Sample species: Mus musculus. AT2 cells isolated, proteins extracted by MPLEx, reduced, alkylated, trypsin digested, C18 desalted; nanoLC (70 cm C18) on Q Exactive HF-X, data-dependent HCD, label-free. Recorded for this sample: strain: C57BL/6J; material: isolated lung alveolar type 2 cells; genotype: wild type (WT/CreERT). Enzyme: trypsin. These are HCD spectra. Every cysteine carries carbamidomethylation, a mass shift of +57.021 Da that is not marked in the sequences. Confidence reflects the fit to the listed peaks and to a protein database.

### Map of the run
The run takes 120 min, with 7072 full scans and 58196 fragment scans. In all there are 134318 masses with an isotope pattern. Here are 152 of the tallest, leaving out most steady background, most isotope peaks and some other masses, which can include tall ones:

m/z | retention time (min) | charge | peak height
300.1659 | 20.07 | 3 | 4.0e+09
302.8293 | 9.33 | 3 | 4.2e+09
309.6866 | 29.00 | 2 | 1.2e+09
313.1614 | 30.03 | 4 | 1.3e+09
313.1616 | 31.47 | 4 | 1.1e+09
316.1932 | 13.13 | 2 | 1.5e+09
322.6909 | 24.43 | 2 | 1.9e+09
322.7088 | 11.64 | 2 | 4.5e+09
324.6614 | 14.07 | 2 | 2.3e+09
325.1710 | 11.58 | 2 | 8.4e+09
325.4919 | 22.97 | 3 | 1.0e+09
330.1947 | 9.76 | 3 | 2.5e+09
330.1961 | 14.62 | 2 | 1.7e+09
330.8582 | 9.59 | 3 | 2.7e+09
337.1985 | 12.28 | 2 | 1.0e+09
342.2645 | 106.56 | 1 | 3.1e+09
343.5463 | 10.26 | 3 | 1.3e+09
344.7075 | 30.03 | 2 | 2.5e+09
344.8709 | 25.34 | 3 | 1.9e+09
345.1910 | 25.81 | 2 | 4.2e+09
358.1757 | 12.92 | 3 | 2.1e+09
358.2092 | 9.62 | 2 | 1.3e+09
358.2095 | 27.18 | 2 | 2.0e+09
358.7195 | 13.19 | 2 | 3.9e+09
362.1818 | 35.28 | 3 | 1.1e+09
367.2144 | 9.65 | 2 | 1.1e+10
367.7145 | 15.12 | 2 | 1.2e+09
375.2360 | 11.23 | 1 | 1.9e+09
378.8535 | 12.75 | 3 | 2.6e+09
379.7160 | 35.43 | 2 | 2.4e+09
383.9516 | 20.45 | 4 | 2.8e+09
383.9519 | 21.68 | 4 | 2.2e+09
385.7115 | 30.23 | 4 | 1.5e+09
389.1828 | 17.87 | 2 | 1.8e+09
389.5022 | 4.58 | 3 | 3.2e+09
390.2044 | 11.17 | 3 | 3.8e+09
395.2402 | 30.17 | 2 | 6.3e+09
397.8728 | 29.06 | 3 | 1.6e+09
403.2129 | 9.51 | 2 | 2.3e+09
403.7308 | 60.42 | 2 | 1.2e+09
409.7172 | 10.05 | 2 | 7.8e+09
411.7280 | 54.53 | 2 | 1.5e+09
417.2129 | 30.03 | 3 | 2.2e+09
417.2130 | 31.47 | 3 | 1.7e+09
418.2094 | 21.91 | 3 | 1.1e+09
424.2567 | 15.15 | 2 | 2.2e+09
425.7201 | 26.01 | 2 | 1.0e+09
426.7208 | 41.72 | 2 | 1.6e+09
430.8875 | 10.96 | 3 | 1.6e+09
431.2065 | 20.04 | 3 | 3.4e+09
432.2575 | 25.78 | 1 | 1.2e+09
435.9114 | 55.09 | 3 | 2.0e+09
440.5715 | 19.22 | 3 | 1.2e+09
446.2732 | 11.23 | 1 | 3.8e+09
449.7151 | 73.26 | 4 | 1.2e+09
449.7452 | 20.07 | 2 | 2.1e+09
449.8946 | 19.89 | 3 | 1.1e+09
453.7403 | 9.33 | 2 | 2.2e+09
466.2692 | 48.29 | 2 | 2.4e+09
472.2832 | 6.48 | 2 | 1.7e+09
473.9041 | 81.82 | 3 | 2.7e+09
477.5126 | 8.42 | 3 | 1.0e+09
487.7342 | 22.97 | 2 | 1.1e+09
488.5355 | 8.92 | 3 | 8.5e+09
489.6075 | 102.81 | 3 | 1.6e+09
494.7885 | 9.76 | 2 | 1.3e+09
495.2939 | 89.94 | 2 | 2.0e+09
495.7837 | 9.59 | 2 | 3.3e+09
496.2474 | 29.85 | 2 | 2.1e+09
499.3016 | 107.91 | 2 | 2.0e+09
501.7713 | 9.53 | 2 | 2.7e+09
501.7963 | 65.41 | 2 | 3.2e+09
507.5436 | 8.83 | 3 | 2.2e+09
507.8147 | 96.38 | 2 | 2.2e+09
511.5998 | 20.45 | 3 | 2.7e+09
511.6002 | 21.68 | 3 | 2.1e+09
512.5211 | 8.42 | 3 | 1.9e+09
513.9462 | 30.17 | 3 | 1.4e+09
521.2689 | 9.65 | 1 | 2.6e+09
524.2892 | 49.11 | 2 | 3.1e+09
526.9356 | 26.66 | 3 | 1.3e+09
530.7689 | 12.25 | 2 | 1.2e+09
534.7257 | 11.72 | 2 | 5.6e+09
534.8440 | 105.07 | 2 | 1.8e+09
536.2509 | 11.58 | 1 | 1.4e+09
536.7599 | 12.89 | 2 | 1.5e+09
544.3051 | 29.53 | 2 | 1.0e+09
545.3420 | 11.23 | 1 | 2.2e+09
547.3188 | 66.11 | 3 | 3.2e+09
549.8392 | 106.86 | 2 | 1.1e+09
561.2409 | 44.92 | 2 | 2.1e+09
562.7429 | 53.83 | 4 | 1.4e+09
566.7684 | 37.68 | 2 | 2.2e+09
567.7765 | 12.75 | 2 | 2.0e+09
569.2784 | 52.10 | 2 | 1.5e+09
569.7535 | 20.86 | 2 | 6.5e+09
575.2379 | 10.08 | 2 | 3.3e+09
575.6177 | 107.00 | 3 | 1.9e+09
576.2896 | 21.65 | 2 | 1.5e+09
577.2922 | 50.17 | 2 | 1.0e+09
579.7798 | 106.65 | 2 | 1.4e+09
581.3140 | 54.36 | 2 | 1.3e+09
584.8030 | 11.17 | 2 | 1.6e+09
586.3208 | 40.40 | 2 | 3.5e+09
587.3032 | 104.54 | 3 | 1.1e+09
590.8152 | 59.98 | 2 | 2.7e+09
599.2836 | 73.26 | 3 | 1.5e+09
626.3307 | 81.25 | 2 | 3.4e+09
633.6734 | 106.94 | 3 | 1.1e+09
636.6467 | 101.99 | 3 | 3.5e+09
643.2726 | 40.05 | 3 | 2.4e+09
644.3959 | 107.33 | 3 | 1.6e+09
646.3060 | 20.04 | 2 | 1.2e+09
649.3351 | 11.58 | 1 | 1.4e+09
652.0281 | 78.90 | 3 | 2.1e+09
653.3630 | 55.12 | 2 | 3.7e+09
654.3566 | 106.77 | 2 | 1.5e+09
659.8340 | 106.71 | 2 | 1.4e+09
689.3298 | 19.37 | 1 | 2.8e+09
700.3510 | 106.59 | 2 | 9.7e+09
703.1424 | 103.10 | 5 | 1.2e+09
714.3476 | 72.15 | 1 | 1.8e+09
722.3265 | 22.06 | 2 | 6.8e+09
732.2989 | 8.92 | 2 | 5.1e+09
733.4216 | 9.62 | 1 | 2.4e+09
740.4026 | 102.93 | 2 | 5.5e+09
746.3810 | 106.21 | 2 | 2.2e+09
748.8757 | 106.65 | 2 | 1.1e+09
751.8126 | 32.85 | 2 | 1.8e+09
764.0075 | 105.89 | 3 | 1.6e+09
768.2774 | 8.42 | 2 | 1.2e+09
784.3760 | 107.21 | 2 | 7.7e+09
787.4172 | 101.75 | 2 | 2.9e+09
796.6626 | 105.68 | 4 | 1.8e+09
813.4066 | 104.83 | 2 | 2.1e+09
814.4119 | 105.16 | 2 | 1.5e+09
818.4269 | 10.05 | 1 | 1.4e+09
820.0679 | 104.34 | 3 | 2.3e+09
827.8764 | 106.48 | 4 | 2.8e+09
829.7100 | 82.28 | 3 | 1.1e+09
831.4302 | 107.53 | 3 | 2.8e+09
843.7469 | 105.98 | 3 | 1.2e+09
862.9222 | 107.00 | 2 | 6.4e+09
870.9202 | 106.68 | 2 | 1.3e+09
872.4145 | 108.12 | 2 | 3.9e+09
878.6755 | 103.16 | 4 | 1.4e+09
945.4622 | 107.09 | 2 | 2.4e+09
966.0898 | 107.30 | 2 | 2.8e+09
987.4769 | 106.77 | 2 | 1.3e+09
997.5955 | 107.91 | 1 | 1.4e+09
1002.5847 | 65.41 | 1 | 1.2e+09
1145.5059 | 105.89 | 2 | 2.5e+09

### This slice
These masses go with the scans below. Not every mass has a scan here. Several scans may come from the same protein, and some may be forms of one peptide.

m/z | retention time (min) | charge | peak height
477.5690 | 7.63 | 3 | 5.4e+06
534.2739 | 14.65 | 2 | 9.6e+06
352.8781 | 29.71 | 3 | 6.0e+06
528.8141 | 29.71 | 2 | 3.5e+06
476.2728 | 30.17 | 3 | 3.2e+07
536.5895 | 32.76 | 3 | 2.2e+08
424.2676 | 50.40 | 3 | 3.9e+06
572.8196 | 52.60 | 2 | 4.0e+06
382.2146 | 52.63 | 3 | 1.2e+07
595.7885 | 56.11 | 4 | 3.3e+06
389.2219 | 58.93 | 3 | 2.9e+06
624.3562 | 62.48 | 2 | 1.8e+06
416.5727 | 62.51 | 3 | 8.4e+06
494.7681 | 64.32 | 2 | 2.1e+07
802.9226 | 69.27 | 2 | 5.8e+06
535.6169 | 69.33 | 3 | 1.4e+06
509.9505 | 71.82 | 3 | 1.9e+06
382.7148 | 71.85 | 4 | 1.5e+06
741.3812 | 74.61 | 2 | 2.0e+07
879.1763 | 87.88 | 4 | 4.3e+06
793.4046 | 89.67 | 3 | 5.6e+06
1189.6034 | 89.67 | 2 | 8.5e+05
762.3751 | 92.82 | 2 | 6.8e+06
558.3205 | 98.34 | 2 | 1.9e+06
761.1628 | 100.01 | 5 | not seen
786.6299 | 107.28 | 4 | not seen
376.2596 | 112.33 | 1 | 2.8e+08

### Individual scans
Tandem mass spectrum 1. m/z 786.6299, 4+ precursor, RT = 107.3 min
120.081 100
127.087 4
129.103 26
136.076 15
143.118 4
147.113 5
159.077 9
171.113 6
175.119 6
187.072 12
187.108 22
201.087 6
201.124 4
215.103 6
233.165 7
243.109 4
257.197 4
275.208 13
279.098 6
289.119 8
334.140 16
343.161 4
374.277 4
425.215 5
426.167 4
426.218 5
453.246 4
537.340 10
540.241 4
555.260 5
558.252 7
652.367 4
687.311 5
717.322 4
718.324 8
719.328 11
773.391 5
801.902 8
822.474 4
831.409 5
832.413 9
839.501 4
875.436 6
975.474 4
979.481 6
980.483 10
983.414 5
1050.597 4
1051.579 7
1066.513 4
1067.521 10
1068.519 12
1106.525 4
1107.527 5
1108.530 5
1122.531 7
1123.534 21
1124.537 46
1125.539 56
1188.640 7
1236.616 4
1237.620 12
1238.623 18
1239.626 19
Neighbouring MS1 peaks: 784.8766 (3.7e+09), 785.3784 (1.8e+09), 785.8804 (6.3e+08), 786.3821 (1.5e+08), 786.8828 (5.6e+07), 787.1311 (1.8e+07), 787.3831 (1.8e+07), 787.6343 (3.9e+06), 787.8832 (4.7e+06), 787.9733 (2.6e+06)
Marked peaks: nothing assigned
Candidates: unassigned

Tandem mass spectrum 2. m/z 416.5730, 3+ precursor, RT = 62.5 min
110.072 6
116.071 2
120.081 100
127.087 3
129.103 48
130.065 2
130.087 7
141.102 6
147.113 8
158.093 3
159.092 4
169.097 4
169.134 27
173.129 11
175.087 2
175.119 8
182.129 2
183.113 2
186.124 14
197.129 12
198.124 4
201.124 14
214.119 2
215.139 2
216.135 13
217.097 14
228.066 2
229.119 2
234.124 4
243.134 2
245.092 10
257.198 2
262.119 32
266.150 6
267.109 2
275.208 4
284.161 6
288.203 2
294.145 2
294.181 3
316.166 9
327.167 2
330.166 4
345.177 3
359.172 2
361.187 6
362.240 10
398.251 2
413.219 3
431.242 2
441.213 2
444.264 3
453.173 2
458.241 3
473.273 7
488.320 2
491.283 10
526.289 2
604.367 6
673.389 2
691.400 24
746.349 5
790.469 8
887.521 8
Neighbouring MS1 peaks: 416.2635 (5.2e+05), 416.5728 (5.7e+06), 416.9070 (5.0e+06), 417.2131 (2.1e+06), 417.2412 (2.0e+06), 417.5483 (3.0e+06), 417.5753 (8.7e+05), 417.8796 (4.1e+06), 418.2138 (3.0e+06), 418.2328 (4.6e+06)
Marked peaks: y1 = 147.113 | y2 = 275.208 | y3 = 362.240 | y4 = 491.283 | y5 = 604.367 | y6 = 691.400 | y7 = 790.469 | y8 = 887.521 | y8^2 = 444.264 | b2 = 262.119 | b3 = 361.187 | b4 = 458.241 | y1-H2O = 129.103 | y1-NH3 = 130.087 | y2-H2O = 257.198 | y4-H2O = 473.273 | y6-H2O = 673.389 | b2-NH3 = 245.092 | b4-NH3 = 441.213 | a2 = 234.124 | internal VP-CO = 169.134 | internal SL-CO = 173.129 | internal SL-H2O = 183.113 | internal NV-CO = 186.124 | internal VP = 197.129 | internal SK-H2O = 198.124 | internal SL = 201.124 | internal NV = 214.119 | internal LE-CO = 215.139 | internal SK = 216.135 | internal LE = 243.134 | internal PVS-H2O = 266.150 | internal PVS = 284.161 | internal ESK-H2O = 327.167 | internal SLE = 330.166 | internal ESK = 345.177 | internal PVSLE = 526.289 | immonium F = 120.081
Candidates:
1. FNVPVSLESKK - 99%
Source protein: SAP domain-containing ribonucleoprotein (Sarnp, Q9D1J3)

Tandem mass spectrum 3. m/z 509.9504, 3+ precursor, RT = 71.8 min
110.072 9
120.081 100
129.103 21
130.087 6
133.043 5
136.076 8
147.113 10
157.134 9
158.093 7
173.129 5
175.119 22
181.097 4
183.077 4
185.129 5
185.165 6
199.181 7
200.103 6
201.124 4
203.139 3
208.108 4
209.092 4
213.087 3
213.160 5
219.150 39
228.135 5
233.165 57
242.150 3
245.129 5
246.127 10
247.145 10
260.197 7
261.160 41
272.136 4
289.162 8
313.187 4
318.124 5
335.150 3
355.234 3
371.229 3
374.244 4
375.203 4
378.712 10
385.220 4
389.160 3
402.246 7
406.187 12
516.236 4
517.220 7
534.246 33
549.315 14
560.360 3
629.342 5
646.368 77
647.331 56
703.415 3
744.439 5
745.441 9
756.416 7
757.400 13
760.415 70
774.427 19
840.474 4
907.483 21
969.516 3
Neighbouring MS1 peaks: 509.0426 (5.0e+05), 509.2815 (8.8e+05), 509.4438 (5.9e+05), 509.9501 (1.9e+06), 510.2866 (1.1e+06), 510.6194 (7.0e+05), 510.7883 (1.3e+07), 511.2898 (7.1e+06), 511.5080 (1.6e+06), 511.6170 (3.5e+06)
Marked peaks: y1 = 147.113 | y2 = 260.197 | y5 = 703.415 | y6 = 840.474 | y7 = 969.516 | b2 = 185.129 | b3 = 313.187 | y1-H2O = 129.103 | y1-NH3 = 130.087 | y3-H2O = 371.229 | a2 = 157.134 | immonium H = 110.072 | immonium F = 120.081
Candidates:
1. LAQFVEHWKELK - 99%
Source protein: Spectrin alpha chain, non-erythrocytic 1 (Sptan1, P16546)

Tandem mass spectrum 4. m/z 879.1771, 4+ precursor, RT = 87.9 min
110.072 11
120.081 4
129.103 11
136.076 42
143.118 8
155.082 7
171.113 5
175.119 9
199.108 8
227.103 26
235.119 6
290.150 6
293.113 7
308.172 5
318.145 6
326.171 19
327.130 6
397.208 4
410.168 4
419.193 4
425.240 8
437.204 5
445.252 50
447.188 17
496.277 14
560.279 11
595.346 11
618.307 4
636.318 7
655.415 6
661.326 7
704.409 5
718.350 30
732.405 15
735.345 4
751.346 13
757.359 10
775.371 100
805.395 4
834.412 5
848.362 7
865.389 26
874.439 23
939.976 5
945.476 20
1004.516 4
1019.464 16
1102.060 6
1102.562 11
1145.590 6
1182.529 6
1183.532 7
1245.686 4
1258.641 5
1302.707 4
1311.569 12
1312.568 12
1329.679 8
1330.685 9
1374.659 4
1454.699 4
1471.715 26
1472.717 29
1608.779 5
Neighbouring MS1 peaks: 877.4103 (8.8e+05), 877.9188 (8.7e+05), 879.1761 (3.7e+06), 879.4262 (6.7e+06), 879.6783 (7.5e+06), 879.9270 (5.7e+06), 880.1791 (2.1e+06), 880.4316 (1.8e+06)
Marked peaks: y1 = 175.119 | y4 = 445.252 | y5 = 560.279 | y6 = 661.326 | y7 = 718.350 | y8 = 775.371 | y9 = 874.439 | y10 = 945.476 | y12 = 1145.590 | y15 = 1374.659 | y16 = 1471.715 | y17 = 1608.779 | y23^2 = 1102.060 | b5 = 636.318 | b6 = 751.346 | b7 = 865.389 | b9 = 1019.464 | b10 = 1182.529 | b11 = 1311.569 | y8-H2O = 757.359 | y16-NH3 = 1454.699 | b5-H2O = 618.307 | b7-NH3 = 848.362 | internal VA-CO = 143.118 | internal PG = 155.082 | internal VA = 171.113 | internal EP-CO = 199.108 | internal EP = 227.103 | internal HP = 235.119 | internal YE = 293.113 | internal AVH = 308.172 | internal PGY = 318.145 | internal PEV = 326.171 | internal DNP = 327.130 | internal PEVV = 425.240 | internal PGYE = 447.188 | internal PEVVA = 496.277 | internal PEVVAV = 595.346 | immonium H = 110.072 | immonium F = 120.081 | immonium Y = 136.076 | y23^2 iso1 = 1102.562 | b10 iso1 = 1183.532 | b11 iso1 = 1312.568 | y16 iso1 = 1472.717
Candidates:
1. KCFSIDNPGYEPEVVAVHPGGDTVAVGGTDGNVR - 99%
Source protein: WD repeat-containing protein 1 (Wdr1, O88342)

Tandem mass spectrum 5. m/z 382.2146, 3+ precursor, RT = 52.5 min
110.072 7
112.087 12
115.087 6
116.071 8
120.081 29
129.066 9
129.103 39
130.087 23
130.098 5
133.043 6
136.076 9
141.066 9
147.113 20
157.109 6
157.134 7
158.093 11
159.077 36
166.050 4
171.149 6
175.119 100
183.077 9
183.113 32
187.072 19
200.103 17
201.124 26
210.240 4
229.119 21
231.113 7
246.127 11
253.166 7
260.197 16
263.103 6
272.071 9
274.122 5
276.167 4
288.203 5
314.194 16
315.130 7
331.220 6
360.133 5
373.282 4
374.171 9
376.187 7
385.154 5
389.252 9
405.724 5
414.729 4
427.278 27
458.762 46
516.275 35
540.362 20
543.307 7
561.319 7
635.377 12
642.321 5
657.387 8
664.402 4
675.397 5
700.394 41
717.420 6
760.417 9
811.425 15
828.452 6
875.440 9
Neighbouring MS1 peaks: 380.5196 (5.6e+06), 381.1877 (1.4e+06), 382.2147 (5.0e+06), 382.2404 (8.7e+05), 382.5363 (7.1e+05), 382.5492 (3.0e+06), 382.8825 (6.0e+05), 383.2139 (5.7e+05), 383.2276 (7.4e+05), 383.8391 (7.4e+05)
Marked peaks: y1 = 175.119 | y2 = 331.220 | y5 = 717.420 | y7^2 = 458.762 | y8^2 = 516.275 | b2 = 229.119 | y1-H2O = 157.109 | y1-NH3 = 158.093 | y2-NH3 = 314.194 | y3-NH3 = 427.278 | y4-NH3 = 540.362 | y5-NH3 = 700.394 | y6-NH3 = 828.452 | y6-NH3^2 = 414.729 | a2 = 201.124 | internal DA-CO = 159.077 | internal DA = 187.072 | internal AQ = 200.103 | internal CL-CO = 246.127 | internal CL = 274.122 | internal DAQ = 315.130 | internal AQC = 360.133 | internal CLLR = 543.307 | immonium R-NH3 = 112.087 | immonium C(cam) = 133.043
Candidates:
1. LDAQCLLRR - 99%
Source protein: Mitochondria-eating protein (Spata18, Q0P557)

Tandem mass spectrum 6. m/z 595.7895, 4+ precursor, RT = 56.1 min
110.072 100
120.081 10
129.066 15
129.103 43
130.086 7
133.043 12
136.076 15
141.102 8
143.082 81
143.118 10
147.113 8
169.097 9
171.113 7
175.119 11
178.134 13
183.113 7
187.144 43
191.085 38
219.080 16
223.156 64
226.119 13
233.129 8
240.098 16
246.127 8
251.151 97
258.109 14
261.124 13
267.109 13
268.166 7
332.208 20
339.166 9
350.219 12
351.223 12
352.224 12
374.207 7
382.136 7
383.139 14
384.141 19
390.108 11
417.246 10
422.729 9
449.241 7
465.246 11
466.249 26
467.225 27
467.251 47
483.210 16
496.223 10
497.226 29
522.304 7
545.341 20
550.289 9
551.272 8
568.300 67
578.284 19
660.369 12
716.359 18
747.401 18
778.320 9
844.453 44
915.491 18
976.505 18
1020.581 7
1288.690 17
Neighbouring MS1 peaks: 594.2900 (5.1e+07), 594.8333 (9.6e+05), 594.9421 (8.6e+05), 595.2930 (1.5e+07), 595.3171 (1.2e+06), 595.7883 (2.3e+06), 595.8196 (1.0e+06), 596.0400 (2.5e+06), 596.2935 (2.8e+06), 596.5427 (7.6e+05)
Marked peaks: y1 = 147.113 | y4 = 545.341 | y5 = 660.369 | y6 = 747.401 | y6^2 = 374.207 | y7 = 844.453 | y7^2 = 422.729 | y8 = 915.491 | y11 = 1288.690 | b2 = 219.080 | y1-H2O = 129.103 | y1-NH3 = 130.086 | y8-H2O^2 = 449.241 | a2 = 191.085 | immonium C(cam) = 133.043 | immonium Y = 136.076
Candidates:
1. SMEQVCGGDKPYIAPSDLERK - 90%
Source protein: Atlastin-2 (Atl2, Q6PA06)

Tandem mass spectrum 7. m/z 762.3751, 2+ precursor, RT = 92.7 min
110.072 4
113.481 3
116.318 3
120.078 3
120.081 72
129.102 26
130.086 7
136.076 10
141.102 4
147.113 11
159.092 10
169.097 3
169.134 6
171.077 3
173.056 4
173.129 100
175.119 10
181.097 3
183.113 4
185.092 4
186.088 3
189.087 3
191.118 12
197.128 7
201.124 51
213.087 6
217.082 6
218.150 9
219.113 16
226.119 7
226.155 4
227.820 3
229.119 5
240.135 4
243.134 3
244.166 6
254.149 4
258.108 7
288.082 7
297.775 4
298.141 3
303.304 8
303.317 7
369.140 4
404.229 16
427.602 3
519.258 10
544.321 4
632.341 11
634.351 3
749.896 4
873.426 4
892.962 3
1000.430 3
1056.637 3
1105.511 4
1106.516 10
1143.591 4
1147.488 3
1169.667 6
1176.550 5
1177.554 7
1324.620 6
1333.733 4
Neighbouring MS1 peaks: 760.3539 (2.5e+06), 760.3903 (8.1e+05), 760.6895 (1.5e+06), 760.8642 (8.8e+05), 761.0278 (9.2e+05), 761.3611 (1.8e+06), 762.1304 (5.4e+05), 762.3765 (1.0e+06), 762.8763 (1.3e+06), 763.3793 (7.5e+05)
Marked peaks: y1 = 147.113 | y2 = 218.150 | y3 = 404.229 | y4 = 519.258 | y5 = 632.341 | y9 = 1105.511 | y10 = 1176.550 | b2 = 201.124 | y1-H2O = 129.102 | y1-NH3 = 130.086 | b2-H2O = 183.113 | a2 = 173.129 | internal SE-CO = 189.087 | internal FA-CO = 191.118 | internal SE = 217.082 | internal FA = 219.113 | internal LD = 229.119 | internal EL = 243.134 | internal EQ = 258.108 | immonium F = 120.081 | immonium W = 159.092
Candidates:
1. TVFASEQELDWAK - 99%
Source protein: Sideroflexin-2 (Sfxn2, Q925N2)

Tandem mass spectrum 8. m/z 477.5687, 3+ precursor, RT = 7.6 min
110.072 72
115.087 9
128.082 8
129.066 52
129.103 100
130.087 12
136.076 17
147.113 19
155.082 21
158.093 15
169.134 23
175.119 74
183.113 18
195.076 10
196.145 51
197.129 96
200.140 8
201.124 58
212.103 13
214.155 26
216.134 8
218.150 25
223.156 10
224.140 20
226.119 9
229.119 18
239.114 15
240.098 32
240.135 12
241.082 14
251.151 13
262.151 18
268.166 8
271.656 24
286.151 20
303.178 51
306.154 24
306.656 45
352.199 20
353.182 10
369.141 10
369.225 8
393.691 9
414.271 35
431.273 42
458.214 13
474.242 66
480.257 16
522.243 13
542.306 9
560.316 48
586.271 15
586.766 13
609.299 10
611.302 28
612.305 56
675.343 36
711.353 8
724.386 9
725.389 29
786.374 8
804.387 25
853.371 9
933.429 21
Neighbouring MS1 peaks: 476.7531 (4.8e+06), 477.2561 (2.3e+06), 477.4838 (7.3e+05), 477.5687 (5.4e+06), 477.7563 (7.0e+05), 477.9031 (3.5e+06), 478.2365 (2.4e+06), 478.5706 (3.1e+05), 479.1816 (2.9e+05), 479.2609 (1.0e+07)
Marked peaks: y1 = 175.119 | y2 = 303.178 | y3 = 431.273 | y4 = 560.316 | y5 = 675.343 | y6 = 804.387 | y7 = 933.429 | y1-NH3 = 158.093 | y2-NH3 = 286.151 | y4-H2O = 542.306 | y4-H2O^2 = 271.656 | y6-H2O = 786.374 | y6-H2O^2 = 393.691 | y7-H2O^2 = 458.214 | y8-H2O^2 = 522.243 | y9-H2O^2 = 586.271 | y9-NH3^2 = 586.766 | b2-H2O = 224.140 | b3-H2O = 352.199 | b3-NH3 = 353.182 | b4-H2O = 480.257 | b5-H2O = 609.299 | b7-H2O = 853.371 | a2 = 214.155
Candidates:
1. QIQQEEDEKQR - 99%
Source protein: Microtubule nucleation factor SSNA1 (Ssna1, Q9JJ94)

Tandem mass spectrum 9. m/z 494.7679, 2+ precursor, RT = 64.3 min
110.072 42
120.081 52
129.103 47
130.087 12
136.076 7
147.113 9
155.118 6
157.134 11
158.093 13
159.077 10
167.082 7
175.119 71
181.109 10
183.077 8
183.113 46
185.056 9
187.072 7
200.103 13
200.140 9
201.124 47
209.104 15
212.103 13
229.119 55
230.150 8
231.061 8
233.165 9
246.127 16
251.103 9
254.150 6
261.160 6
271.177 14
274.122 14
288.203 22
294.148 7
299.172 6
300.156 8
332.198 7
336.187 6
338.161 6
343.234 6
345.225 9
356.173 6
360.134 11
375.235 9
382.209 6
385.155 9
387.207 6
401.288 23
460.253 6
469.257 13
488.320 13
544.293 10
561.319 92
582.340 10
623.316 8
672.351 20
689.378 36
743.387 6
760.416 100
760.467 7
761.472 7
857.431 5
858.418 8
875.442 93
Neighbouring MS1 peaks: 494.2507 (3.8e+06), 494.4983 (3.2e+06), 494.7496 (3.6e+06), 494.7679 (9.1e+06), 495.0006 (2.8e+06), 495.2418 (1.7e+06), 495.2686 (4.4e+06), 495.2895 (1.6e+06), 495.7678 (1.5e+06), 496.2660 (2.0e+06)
Relative to scan 5, this peptide measures about 156.10 Da lighter. The peaks in common include scan 5's b2 and y1. Moved by the same mass: scan 5's y5 to 561.319 (y4 here).
Marked peaks: y1 = 175.119 | y2 = 288.203 | y3 = 401.288 | y4 = 561.319 | y5 = 689.378 | y6 = 760.416 | y7 = 875.442 | b2 = 229.119 | b3 = 300.156 | y1-NH3 = 158.093 | y2-NH3 = 271.177 | y4-NH3 = 544.293 | y5-NH3 = 672.351 | y6-NH3 = 743.387 | y7-H2O = 857.431 | y7-NH3 = 858.418 | a2 = 201.124 | internal DA-CO = 159.077 | internal DA = 187.072 | internal AQ = 200.103 | internal CL-CO = 246.127 | internal CL = 274.122 | internal AQC = 360.134 | internal CLL = 387.207
Candidates:
1. LDAQCLLR - 99%
Source protein: Mitochondria-eating protein (Spata18, Q0P557)

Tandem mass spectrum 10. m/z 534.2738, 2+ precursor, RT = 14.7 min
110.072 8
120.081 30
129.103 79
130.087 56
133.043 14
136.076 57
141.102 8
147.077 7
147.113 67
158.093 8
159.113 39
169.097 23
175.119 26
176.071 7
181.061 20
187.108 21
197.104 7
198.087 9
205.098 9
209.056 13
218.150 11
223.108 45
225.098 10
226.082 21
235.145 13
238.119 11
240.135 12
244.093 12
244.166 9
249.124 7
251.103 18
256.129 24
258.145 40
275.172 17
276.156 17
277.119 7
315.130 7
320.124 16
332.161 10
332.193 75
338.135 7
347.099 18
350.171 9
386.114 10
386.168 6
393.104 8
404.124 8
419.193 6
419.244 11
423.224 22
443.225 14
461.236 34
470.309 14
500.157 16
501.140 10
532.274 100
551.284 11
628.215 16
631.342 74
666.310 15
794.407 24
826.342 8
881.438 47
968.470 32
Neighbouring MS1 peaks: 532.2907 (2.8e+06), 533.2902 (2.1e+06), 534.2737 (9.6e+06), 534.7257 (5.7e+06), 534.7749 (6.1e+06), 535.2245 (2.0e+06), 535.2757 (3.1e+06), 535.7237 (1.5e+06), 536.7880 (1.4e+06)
Marked peaks: y1 = 147.113 | y2 = 218.150 | y3 = 275.172 | y4 = 332.193 | y5 = 461.236 | y6 = 532.274 | y7 = 631.342 | y8 = 794.407 | y9 = 881.438 | y10 = 968.470 | b2 = 187.108 | y1-H2O = 129.103 | y1-NH3 = 130.087 | y3-NH3 = 258.145 | y5-H2O = 443.225 | b2-H2O = 169.097 | b3-H2O = 256.129 | b4-H2O = 419.193 | a2 = 159.113 | internal SY-CO = 223.108 | internal EGG-H2O = 226.082 | internal EGG = 244.093 | internal SY = 251.103 | internal AEGG = 315.130 | internal SSY-H2O = 320.124 | internal SYV-H2O = 332.161 | internal SSY = 338.135 | internal SYV = 350.171 | immonium Y = 136.076
Candidates:
1. VSSYVAEGGAK - 99%
Source protein: Aldehyde dehydrogenase family 16 member A1 (Aldh16a1, Q571I9)

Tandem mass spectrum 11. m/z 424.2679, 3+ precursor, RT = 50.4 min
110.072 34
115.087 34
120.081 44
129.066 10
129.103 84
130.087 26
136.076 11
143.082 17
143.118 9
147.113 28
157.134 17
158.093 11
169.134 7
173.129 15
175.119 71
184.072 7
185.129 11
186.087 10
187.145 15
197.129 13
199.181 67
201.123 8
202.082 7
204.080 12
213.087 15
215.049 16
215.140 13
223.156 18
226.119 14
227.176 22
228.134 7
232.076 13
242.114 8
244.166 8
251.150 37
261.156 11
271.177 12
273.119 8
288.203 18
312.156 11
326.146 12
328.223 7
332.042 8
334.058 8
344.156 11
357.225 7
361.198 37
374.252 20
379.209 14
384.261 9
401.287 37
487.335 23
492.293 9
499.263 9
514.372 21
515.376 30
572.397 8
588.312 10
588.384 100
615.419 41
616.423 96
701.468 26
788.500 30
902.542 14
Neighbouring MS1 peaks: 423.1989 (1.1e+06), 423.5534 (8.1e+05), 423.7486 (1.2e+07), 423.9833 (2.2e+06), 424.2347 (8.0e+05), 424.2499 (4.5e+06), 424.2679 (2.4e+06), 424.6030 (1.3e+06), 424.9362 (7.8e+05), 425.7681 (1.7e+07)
Marked peaks: y1 = 175.119 | y3 = 374.252 | y4 = 487.335 | y5 = 588.384 | y6 = 701.468 | y7 = 788.500 | y8 = 902.542 | b2 = 227.176 | y1-NH3 = 158.093 | y3-NH3 = 357.225 | a2 = 199.181 | internal ANS = 273.119 | internal ITL = 328.223 | internal AANS = 344.156
Candidates:
1. IIAANSITLAKR - 99%
Source protein: Inositol monophosphatase 1 (Impa1, O55023)

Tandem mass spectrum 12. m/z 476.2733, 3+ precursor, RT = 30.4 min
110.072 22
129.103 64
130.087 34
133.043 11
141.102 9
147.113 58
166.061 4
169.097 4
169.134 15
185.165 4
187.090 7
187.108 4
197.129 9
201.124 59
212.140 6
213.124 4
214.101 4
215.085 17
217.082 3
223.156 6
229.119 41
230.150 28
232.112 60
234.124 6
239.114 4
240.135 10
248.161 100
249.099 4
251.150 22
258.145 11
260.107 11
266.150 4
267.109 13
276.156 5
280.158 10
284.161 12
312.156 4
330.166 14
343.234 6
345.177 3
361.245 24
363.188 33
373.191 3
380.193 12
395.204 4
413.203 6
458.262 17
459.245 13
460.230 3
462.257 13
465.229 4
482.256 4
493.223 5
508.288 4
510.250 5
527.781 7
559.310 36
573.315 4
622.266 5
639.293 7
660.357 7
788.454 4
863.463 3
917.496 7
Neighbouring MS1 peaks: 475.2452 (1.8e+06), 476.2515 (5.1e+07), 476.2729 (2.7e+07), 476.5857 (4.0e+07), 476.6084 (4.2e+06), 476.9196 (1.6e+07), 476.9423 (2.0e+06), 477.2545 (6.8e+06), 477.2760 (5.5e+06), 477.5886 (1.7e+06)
Marked peaks: nothing assigned
Candidates: not identified

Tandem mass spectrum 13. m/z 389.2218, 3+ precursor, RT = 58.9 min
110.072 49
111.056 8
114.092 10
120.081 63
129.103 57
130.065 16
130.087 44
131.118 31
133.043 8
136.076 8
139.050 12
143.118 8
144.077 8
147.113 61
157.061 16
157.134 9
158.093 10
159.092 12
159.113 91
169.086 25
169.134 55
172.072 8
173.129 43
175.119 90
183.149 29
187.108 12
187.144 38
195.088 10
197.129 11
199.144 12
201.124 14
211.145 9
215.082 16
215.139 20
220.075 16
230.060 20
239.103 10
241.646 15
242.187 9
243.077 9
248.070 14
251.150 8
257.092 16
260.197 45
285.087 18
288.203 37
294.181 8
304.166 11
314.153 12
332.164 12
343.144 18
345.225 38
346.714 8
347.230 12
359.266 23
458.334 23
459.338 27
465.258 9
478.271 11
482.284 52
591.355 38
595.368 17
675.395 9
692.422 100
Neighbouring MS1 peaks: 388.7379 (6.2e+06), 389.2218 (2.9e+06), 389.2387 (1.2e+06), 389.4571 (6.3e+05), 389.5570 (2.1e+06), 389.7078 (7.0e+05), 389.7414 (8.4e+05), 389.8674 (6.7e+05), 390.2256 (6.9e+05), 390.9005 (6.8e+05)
Marked peaks: y1 = 175.119 | y2 = 288.203 | y3 = 345.225 | y4 = 482.284 | y4^2 = 241.646 | y5 = 595.368 | y6 = 692.422 | y6^2 = 346.714 | y1-NH3 = 158.093 | y4-NH3 = 465.258 | y6-NH3 = 675.395 | b3-H2O = 343.144 | immonium H = 110.072 | immonium C(cam) = 133.043
Candidates:
1. LCSIPIHGIR - 99%
Source protein: Inositol monophosphatase 1 (Impa1, O55023)

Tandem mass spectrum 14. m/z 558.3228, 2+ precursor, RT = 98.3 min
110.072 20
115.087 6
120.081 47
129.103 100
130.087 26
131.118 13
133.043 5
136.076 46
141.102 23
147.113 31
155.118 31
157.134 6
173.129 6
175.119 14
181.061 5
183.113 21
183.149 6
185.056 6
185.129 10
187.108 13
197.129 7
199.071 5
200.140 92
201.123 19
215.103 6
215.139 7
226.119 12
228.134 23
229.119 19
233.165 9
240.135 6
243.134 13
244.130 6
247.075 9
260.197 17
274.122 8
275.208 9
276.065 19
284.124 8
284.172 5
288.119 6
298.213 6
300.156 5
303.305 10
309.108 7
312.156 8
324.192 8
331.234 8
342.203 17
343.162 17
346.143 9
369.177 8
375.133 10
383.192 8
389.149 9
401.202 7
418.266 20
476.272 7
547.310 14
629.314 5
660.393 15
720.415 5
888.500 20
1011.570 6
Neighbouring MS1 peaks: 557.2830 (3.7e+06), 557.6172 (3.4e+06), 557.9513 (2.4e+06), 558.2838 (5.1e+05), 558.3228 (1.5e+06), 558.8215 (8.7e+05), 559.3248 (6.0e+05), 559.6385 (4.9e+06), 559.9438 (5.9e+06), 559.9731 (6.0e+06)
Marked peaks: y1 = 147.113 | y2 = 260.197 | y3 = 331.234 | y4 = 418.266 | y5 = 547.310 | y6 = 660.393 | y8 = 888.500 | b2 = 228.134 | b3 = 343.162 | y1-H2O = 129.103 | y1-NH3 = 130.087 | a2 = 200.140 | internal ESA = 288.119 | internal IDI = 342.203 | internal LESA = 401.202
Candidates:
1. NIDILESAIK - 99%
Source protein: Vascular non-inflammatory molecule 3 (Vnn3, Q9QZ25)

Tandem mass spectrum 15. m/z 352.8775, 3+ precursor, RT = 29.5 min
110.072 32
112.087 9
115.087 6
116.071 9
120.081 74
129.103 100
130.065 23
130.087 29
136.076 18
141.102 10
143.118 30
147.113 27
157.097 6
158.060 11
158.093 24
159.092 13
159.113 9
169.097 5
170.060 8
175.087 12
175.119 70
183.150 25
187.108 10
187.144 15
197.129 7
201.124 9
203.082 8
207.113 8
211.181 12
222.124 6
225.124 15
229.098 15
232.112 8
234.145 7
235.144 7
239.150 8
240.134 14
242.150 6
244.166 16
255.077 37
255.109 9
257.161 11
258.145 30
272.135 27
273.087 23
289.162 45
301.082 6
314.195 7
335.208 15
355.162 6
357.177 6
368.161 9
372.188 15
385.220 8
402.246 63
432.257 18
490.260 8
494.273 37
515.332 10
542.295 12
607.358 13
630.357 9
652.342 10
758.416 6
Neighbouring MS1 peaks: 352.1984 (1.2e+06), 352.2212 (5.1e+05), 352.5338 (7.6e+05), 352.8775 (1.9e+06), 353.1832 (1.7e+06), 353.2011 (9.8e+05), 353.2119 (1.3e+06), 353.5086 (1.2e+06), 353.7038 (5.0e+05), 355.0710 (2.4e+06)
Marked peaks: y1 = 175.119 | y2 = 289.162 | y3 = 402.246 | y4 = 515.332 | y5 = 630.357 | y6 = 758.416 | b5 = 542.295 | y1-NH3 = 158.093 | y2-NH3 = 272.135 | y3-NH3 = 385.220 | b3-H2O^2 = 141.102 | a2 = 143.118 | internal QDL = 357.177 | internal KQD = 372.188 | immonium R-NH3 = 112.087
Candidates:
1. GIKQDLINR - 99%
Source protein: SAP domain-containing ribonucleoprotein (Sarnp, Q9D1J3)

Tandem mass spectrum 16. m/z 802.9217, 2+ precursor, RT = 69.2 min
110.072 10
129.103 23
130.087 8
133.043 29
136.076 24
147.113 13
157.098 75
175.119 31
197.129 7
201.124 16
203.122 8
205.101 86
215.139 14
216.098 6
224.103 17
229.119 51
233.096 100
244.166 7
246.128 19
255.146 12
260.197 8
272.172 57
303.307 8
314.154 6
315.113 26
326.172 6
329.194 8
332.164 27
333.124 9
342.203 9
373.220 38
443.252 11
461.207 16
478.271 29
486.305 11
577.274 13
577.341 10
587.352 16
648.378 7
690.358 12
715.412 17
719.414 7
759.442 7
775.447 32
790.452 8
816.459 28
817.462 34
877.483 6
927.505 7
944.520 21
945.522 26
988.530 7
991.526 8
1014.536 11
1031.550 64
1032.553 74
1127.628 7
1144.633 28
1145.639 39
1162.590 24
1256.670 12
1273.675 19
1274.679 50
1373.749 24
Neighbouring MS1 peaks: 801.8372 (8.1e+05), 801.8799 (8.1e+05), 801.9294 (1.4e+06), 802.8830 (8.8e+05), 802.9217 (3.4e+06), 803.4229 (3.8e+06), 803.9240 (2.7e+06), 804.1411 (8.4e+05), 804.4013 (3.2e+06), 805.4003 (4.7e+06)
Marked peaks: y1 = 175.119 | y2 = 272.172 | y3 = 373.220 | y4 = 486.305 | y5 = 587.352 | y6 = 715.412 | y7 = 816.459 | y8 = 944.520 | y9 = 1031.550 | y10 = 1144.633 | y11 = 1273.675 | b2 = 233.096 | b3 = 332.164 | b4 = 461.207 | y2-NH3 = 255.146 | b3-H2O = 314.154 | a2 = 205.101 | internal TL-H2O = 197.129 | internal LS = 201.124 | internal TL = 215.139 | internal SQ = 216.098 | internal VE = 229.119 | internal VEL = 342.203 | y9 iso1 = 1032.553 | y10 iso1 = 1145.639
Candidates:
1. TMVELSQTQTLTPR - 99%
Source protein: Tetratricopeptide repeat protein 38 (Ttc38, A3KMP2)

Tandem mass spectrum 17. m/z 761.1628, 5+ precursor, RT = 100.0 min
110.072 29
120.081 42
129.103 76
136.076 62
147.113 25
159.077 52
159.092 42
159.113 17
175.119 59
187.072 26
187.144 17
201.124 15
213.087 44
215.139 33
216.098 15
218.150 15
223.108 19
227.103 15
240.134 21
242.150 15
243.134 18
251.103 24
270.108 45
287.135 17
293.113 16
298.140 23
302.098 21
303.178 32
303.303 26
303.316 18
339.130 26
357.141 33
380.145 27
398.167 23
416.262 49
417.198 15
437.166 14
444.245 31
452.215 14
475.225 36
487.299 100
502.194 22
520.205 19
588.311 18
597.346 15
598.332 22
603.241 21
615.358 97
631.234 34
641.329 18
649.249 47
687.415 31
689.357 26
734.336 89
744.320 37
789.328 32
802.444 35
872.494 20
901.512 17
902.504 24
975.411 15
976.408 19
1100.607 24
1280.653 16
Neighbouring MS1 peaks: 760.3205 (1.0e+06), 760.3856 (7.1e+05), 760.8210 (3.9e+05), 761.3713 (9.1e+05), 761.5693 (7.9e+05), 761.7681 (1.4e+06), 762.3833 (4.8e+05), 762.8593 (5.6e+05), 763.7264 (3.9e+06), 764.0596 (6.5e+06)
Marked peaks: y1 = 175.119 | y2 = 303.178 | y3 = 416.262 | y4 = 487.299 | y5 = 615.358 | y8 = 872.494 | y10 = 1100.607 | b2 = 187.072 | b3 = 302.098 | b7 = 789.328 | b8 = 975.411 | y5-NH3 = 598.332 | a2 = 159.077 | immonium H = 110.072 | immonium Y = 136.076 | immonium W = 159.092 | b8 iso1 = 976.408
Candidates:
1. DADETKEWIEEKNQALNTDNYGHDLASVQALQR - 90%
Source protein: Spectrin alpha chain, non-erythrocytic 1 (Sptan1, P16546)

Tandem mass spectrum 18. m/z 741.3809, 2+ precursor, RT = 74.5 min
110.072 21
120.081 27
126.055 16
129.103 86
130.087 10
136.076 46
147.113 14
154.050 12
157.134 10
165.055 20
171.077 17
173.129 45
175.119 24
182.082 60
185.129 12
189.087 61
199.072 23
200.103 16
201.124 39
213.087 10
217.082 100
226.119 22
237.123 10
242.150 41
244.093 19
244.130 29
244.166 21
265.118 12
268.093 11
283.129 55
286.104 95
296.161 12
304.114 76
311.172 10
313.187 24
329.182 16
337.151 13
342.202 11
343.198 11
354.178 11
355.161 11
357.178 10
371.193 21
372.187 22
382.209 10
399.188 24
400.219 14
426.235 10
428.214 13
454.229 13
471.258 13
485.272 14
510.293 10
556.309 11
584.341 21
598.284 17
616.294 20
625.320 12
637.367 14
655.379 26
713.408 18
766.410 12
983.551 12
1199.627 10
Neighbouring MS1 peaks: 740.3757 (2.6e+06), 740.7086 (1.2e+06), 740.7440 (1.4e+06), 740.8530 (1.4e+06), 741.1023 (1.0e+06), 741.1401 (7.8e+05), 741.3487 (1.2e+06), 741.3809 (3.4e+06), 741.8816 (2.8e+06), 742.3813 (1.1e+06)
Marked peaks: y1 = 182.082 | y2 = 283.129 | y4 = 510.293 | y5 = 625.320 | b2 = 217.082 | b3 = 304.114 | b6 = 616.294 | b11 = 1199.627 | y2-H2O = 265.118 | b2-H2O = 199.072 | b3-H2O = 286.104 | b4-H2O = 399.188 | b6-H2O = 598.284 | a2 = 189.087 | internal AL-CO = 157.134 | internal SL-CO = 173.129 | internal AL = 185.129 | internal QA = 200.103 | internal SL = 201.124 | internal LQ = 242.150 | internal QD = 244.093 | internal DK = 244.130 | internal SLQ-H2O = 311.172 | internal LQA = 313.187 | internal SLQ = 329.182 | internal DKV = 343.198 | internal LQD = 357.178 | internal QDK = 372.187 | internal SLQA = 400.219 | internal ALQD = 428.214 | internal QDKV = 471.258 | internal LQDK = 485.272 | immonium Y = 136.076
Candidates:
1. SESLQALQDKVTY - 99%
Source protein: Mitochondria-eating protein (Spata18, Q0P557)

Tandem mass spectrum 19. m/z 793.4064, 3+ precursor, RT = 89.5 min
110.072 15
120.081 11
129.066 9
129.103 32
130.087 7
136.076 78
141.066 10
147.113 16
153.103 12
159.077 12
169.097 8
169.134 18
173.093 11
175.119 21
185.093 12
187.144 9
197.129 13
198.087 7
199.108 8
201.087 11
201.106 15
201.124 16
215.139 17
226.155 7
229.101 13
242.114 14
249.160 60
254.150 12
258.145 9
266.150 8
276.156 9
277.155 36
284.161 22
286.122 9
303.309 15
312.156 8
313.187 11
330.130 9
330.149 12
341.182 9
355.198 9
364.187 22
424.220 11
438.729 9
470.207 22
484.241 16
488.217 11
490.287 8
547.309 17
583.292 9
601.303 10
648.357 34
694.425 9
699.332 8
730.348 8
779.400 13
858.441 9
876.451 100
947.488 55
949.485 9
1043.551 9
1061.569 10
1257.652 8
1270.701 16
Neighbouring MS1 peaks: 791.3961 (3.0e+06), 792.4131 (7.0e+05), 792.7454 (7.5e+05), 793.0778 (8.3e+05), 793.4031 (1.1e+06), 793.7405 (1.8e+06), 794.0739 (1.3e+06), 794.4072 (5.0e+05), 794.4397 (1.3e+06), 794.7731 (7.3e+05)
Marked peaks: y1 = 147.113 | y2 = 276.156 | y4 = 490.287 | y5 = 547.309 | y6 = 648.357 | y7 = 779.400 | y8 = 876.451 | y8^2 = 438.729 | y9 = 947.488 | b2 = 277.155 | b3 = 364.187 | y1-H2O = 129.103 | y1-NH3 = 130.087 | y2-H2O = 258.145 | y8-H2O = 858.441 | y10-NH3 = 1043.551 | y13-H2O = 1257.652 | a2 = 249.160 | internal GA = 129.066 | internal SA-H2O = 141.066 | internal SA = 159.077 | internal AP = 169.097 | internal PV-CO = 169.134 | internal AE-CO = 173.093 | internal SP = 185.093 | internal TI-CO = 187.144 | internal PV = 197.129 | internal AE = 201.087 | internal PM-CO = 201.106 | internal LS = 201.124 | internal TI = 215.139 | internal PM = 229.101 | internal SPV-H2O = 266.150 | internal SPV = 284.161 | internal PMT = 330.149 | internal PVSA = 355.198 | internal PVSAE = 484.241 | internal PMTGT = 488.217 | internal PMTGTI = 601.303 | immonium Y = 136.076
Candidates:
1. YLSPVSAEGAQGGTIAPMTGTIEK - 90%
Source protein: Methylcrotonoyl-CoA carboxylase subunit alpha, mitochondrial (Mccc1, Q99MR8)

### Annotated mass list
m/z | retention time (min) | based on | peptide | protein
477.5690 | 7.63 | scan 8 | QIQQEEDEKQR | Ssna1
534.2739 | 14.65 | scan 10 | VSSYVAEGGAK | Aldh16a1
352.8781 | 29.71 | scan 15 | GIKQDLINR | Sarnp
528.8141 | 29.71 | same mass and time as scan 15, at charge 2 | GIKQDLINR | Sarnp
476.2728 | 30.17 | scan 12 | not assigned | -
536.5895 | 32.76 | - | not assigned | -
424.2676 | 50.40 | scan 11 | IIAANSITLAKR | Impa1
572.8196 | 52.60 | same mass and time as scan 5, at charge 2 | LDAQCLLRR | Spata18
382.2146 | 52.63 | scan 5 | LDAQCLLRR | Spata18
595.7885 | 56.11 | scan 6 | SMEQVCGGDKPYIAPSDLERK | Atl2
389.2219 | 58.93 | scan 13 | LCSIPIHGIR | Impa1
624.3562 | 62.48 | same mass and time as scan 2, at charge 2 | FNVPVSLESKK | Sarnp
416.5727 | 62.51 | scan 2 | FNVPVSLESKK | Sarnp
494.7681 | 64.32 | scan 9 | LDAQCLLR | Spata18
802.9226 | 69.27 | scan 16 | TMVELSQTQTLTPR | Ttc38
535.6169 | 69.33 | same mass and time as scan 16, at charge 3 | TMVELSQTQTLTPR | Ttc38
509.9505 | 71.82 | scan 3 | LAQFVEHWKELK | Sptan1
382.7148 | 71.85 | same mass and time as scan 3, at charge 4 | LAQFVEHWKELK | Sptan1
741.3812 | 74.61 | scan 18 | SESLQALQDKVTY | Spata18
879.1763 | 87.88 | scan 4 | KCFSIDNPGYEPEVVAVHPGGDTVAVGGTDGNVR | Wdr1
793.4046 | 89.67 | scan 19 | YLSPVSAEGAQGGTIAPMTGTIEK | Mccc1
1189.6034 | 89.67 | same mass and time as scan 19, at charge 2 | YLSPVSAEGAQGGTIAPMTGTIEK | Mccc1
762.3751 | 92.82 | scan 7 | TVFASEQELDWAK | Sfxn2
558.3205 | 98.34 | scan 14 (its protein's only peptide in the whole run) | NIDILESAIK | Vnn3 (rests on one peptide)
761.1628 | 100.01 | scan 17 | DADETKEWIEEKNQALNTDNYGHDLASVQALQR | Sptan1
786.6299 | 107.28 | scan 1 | not assigned | -
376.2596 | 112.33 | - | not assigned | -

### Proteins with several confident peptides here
- Scans 2 and 15: 2 peptides of SAP domain-containing ribonucleoprotein (Sarnp, Q9D1J3). These scans cover residues 29-37 and 110-120 of its 210 residues.
- Scans 3 and 17: 2 peptides of Spectrin alpha chain, non-erythrocytic 1 (Sptan1, P16546). These scans cover residues 1241-1273 and 1845-1856 of its 2472 residues.
- Scans 5, 9 and 18: 3 peptides of Mitochondria-eating protein (Spata18, Q0P557). These scans cover residues 11-23 and 313-321 of its 537 residues.
- Scans 11 and 13: 2 peptides of Inositol monophosphatase 1 (Impa1, O55023). These scans cover residues 182-191 and 250-261 of its 277 residues.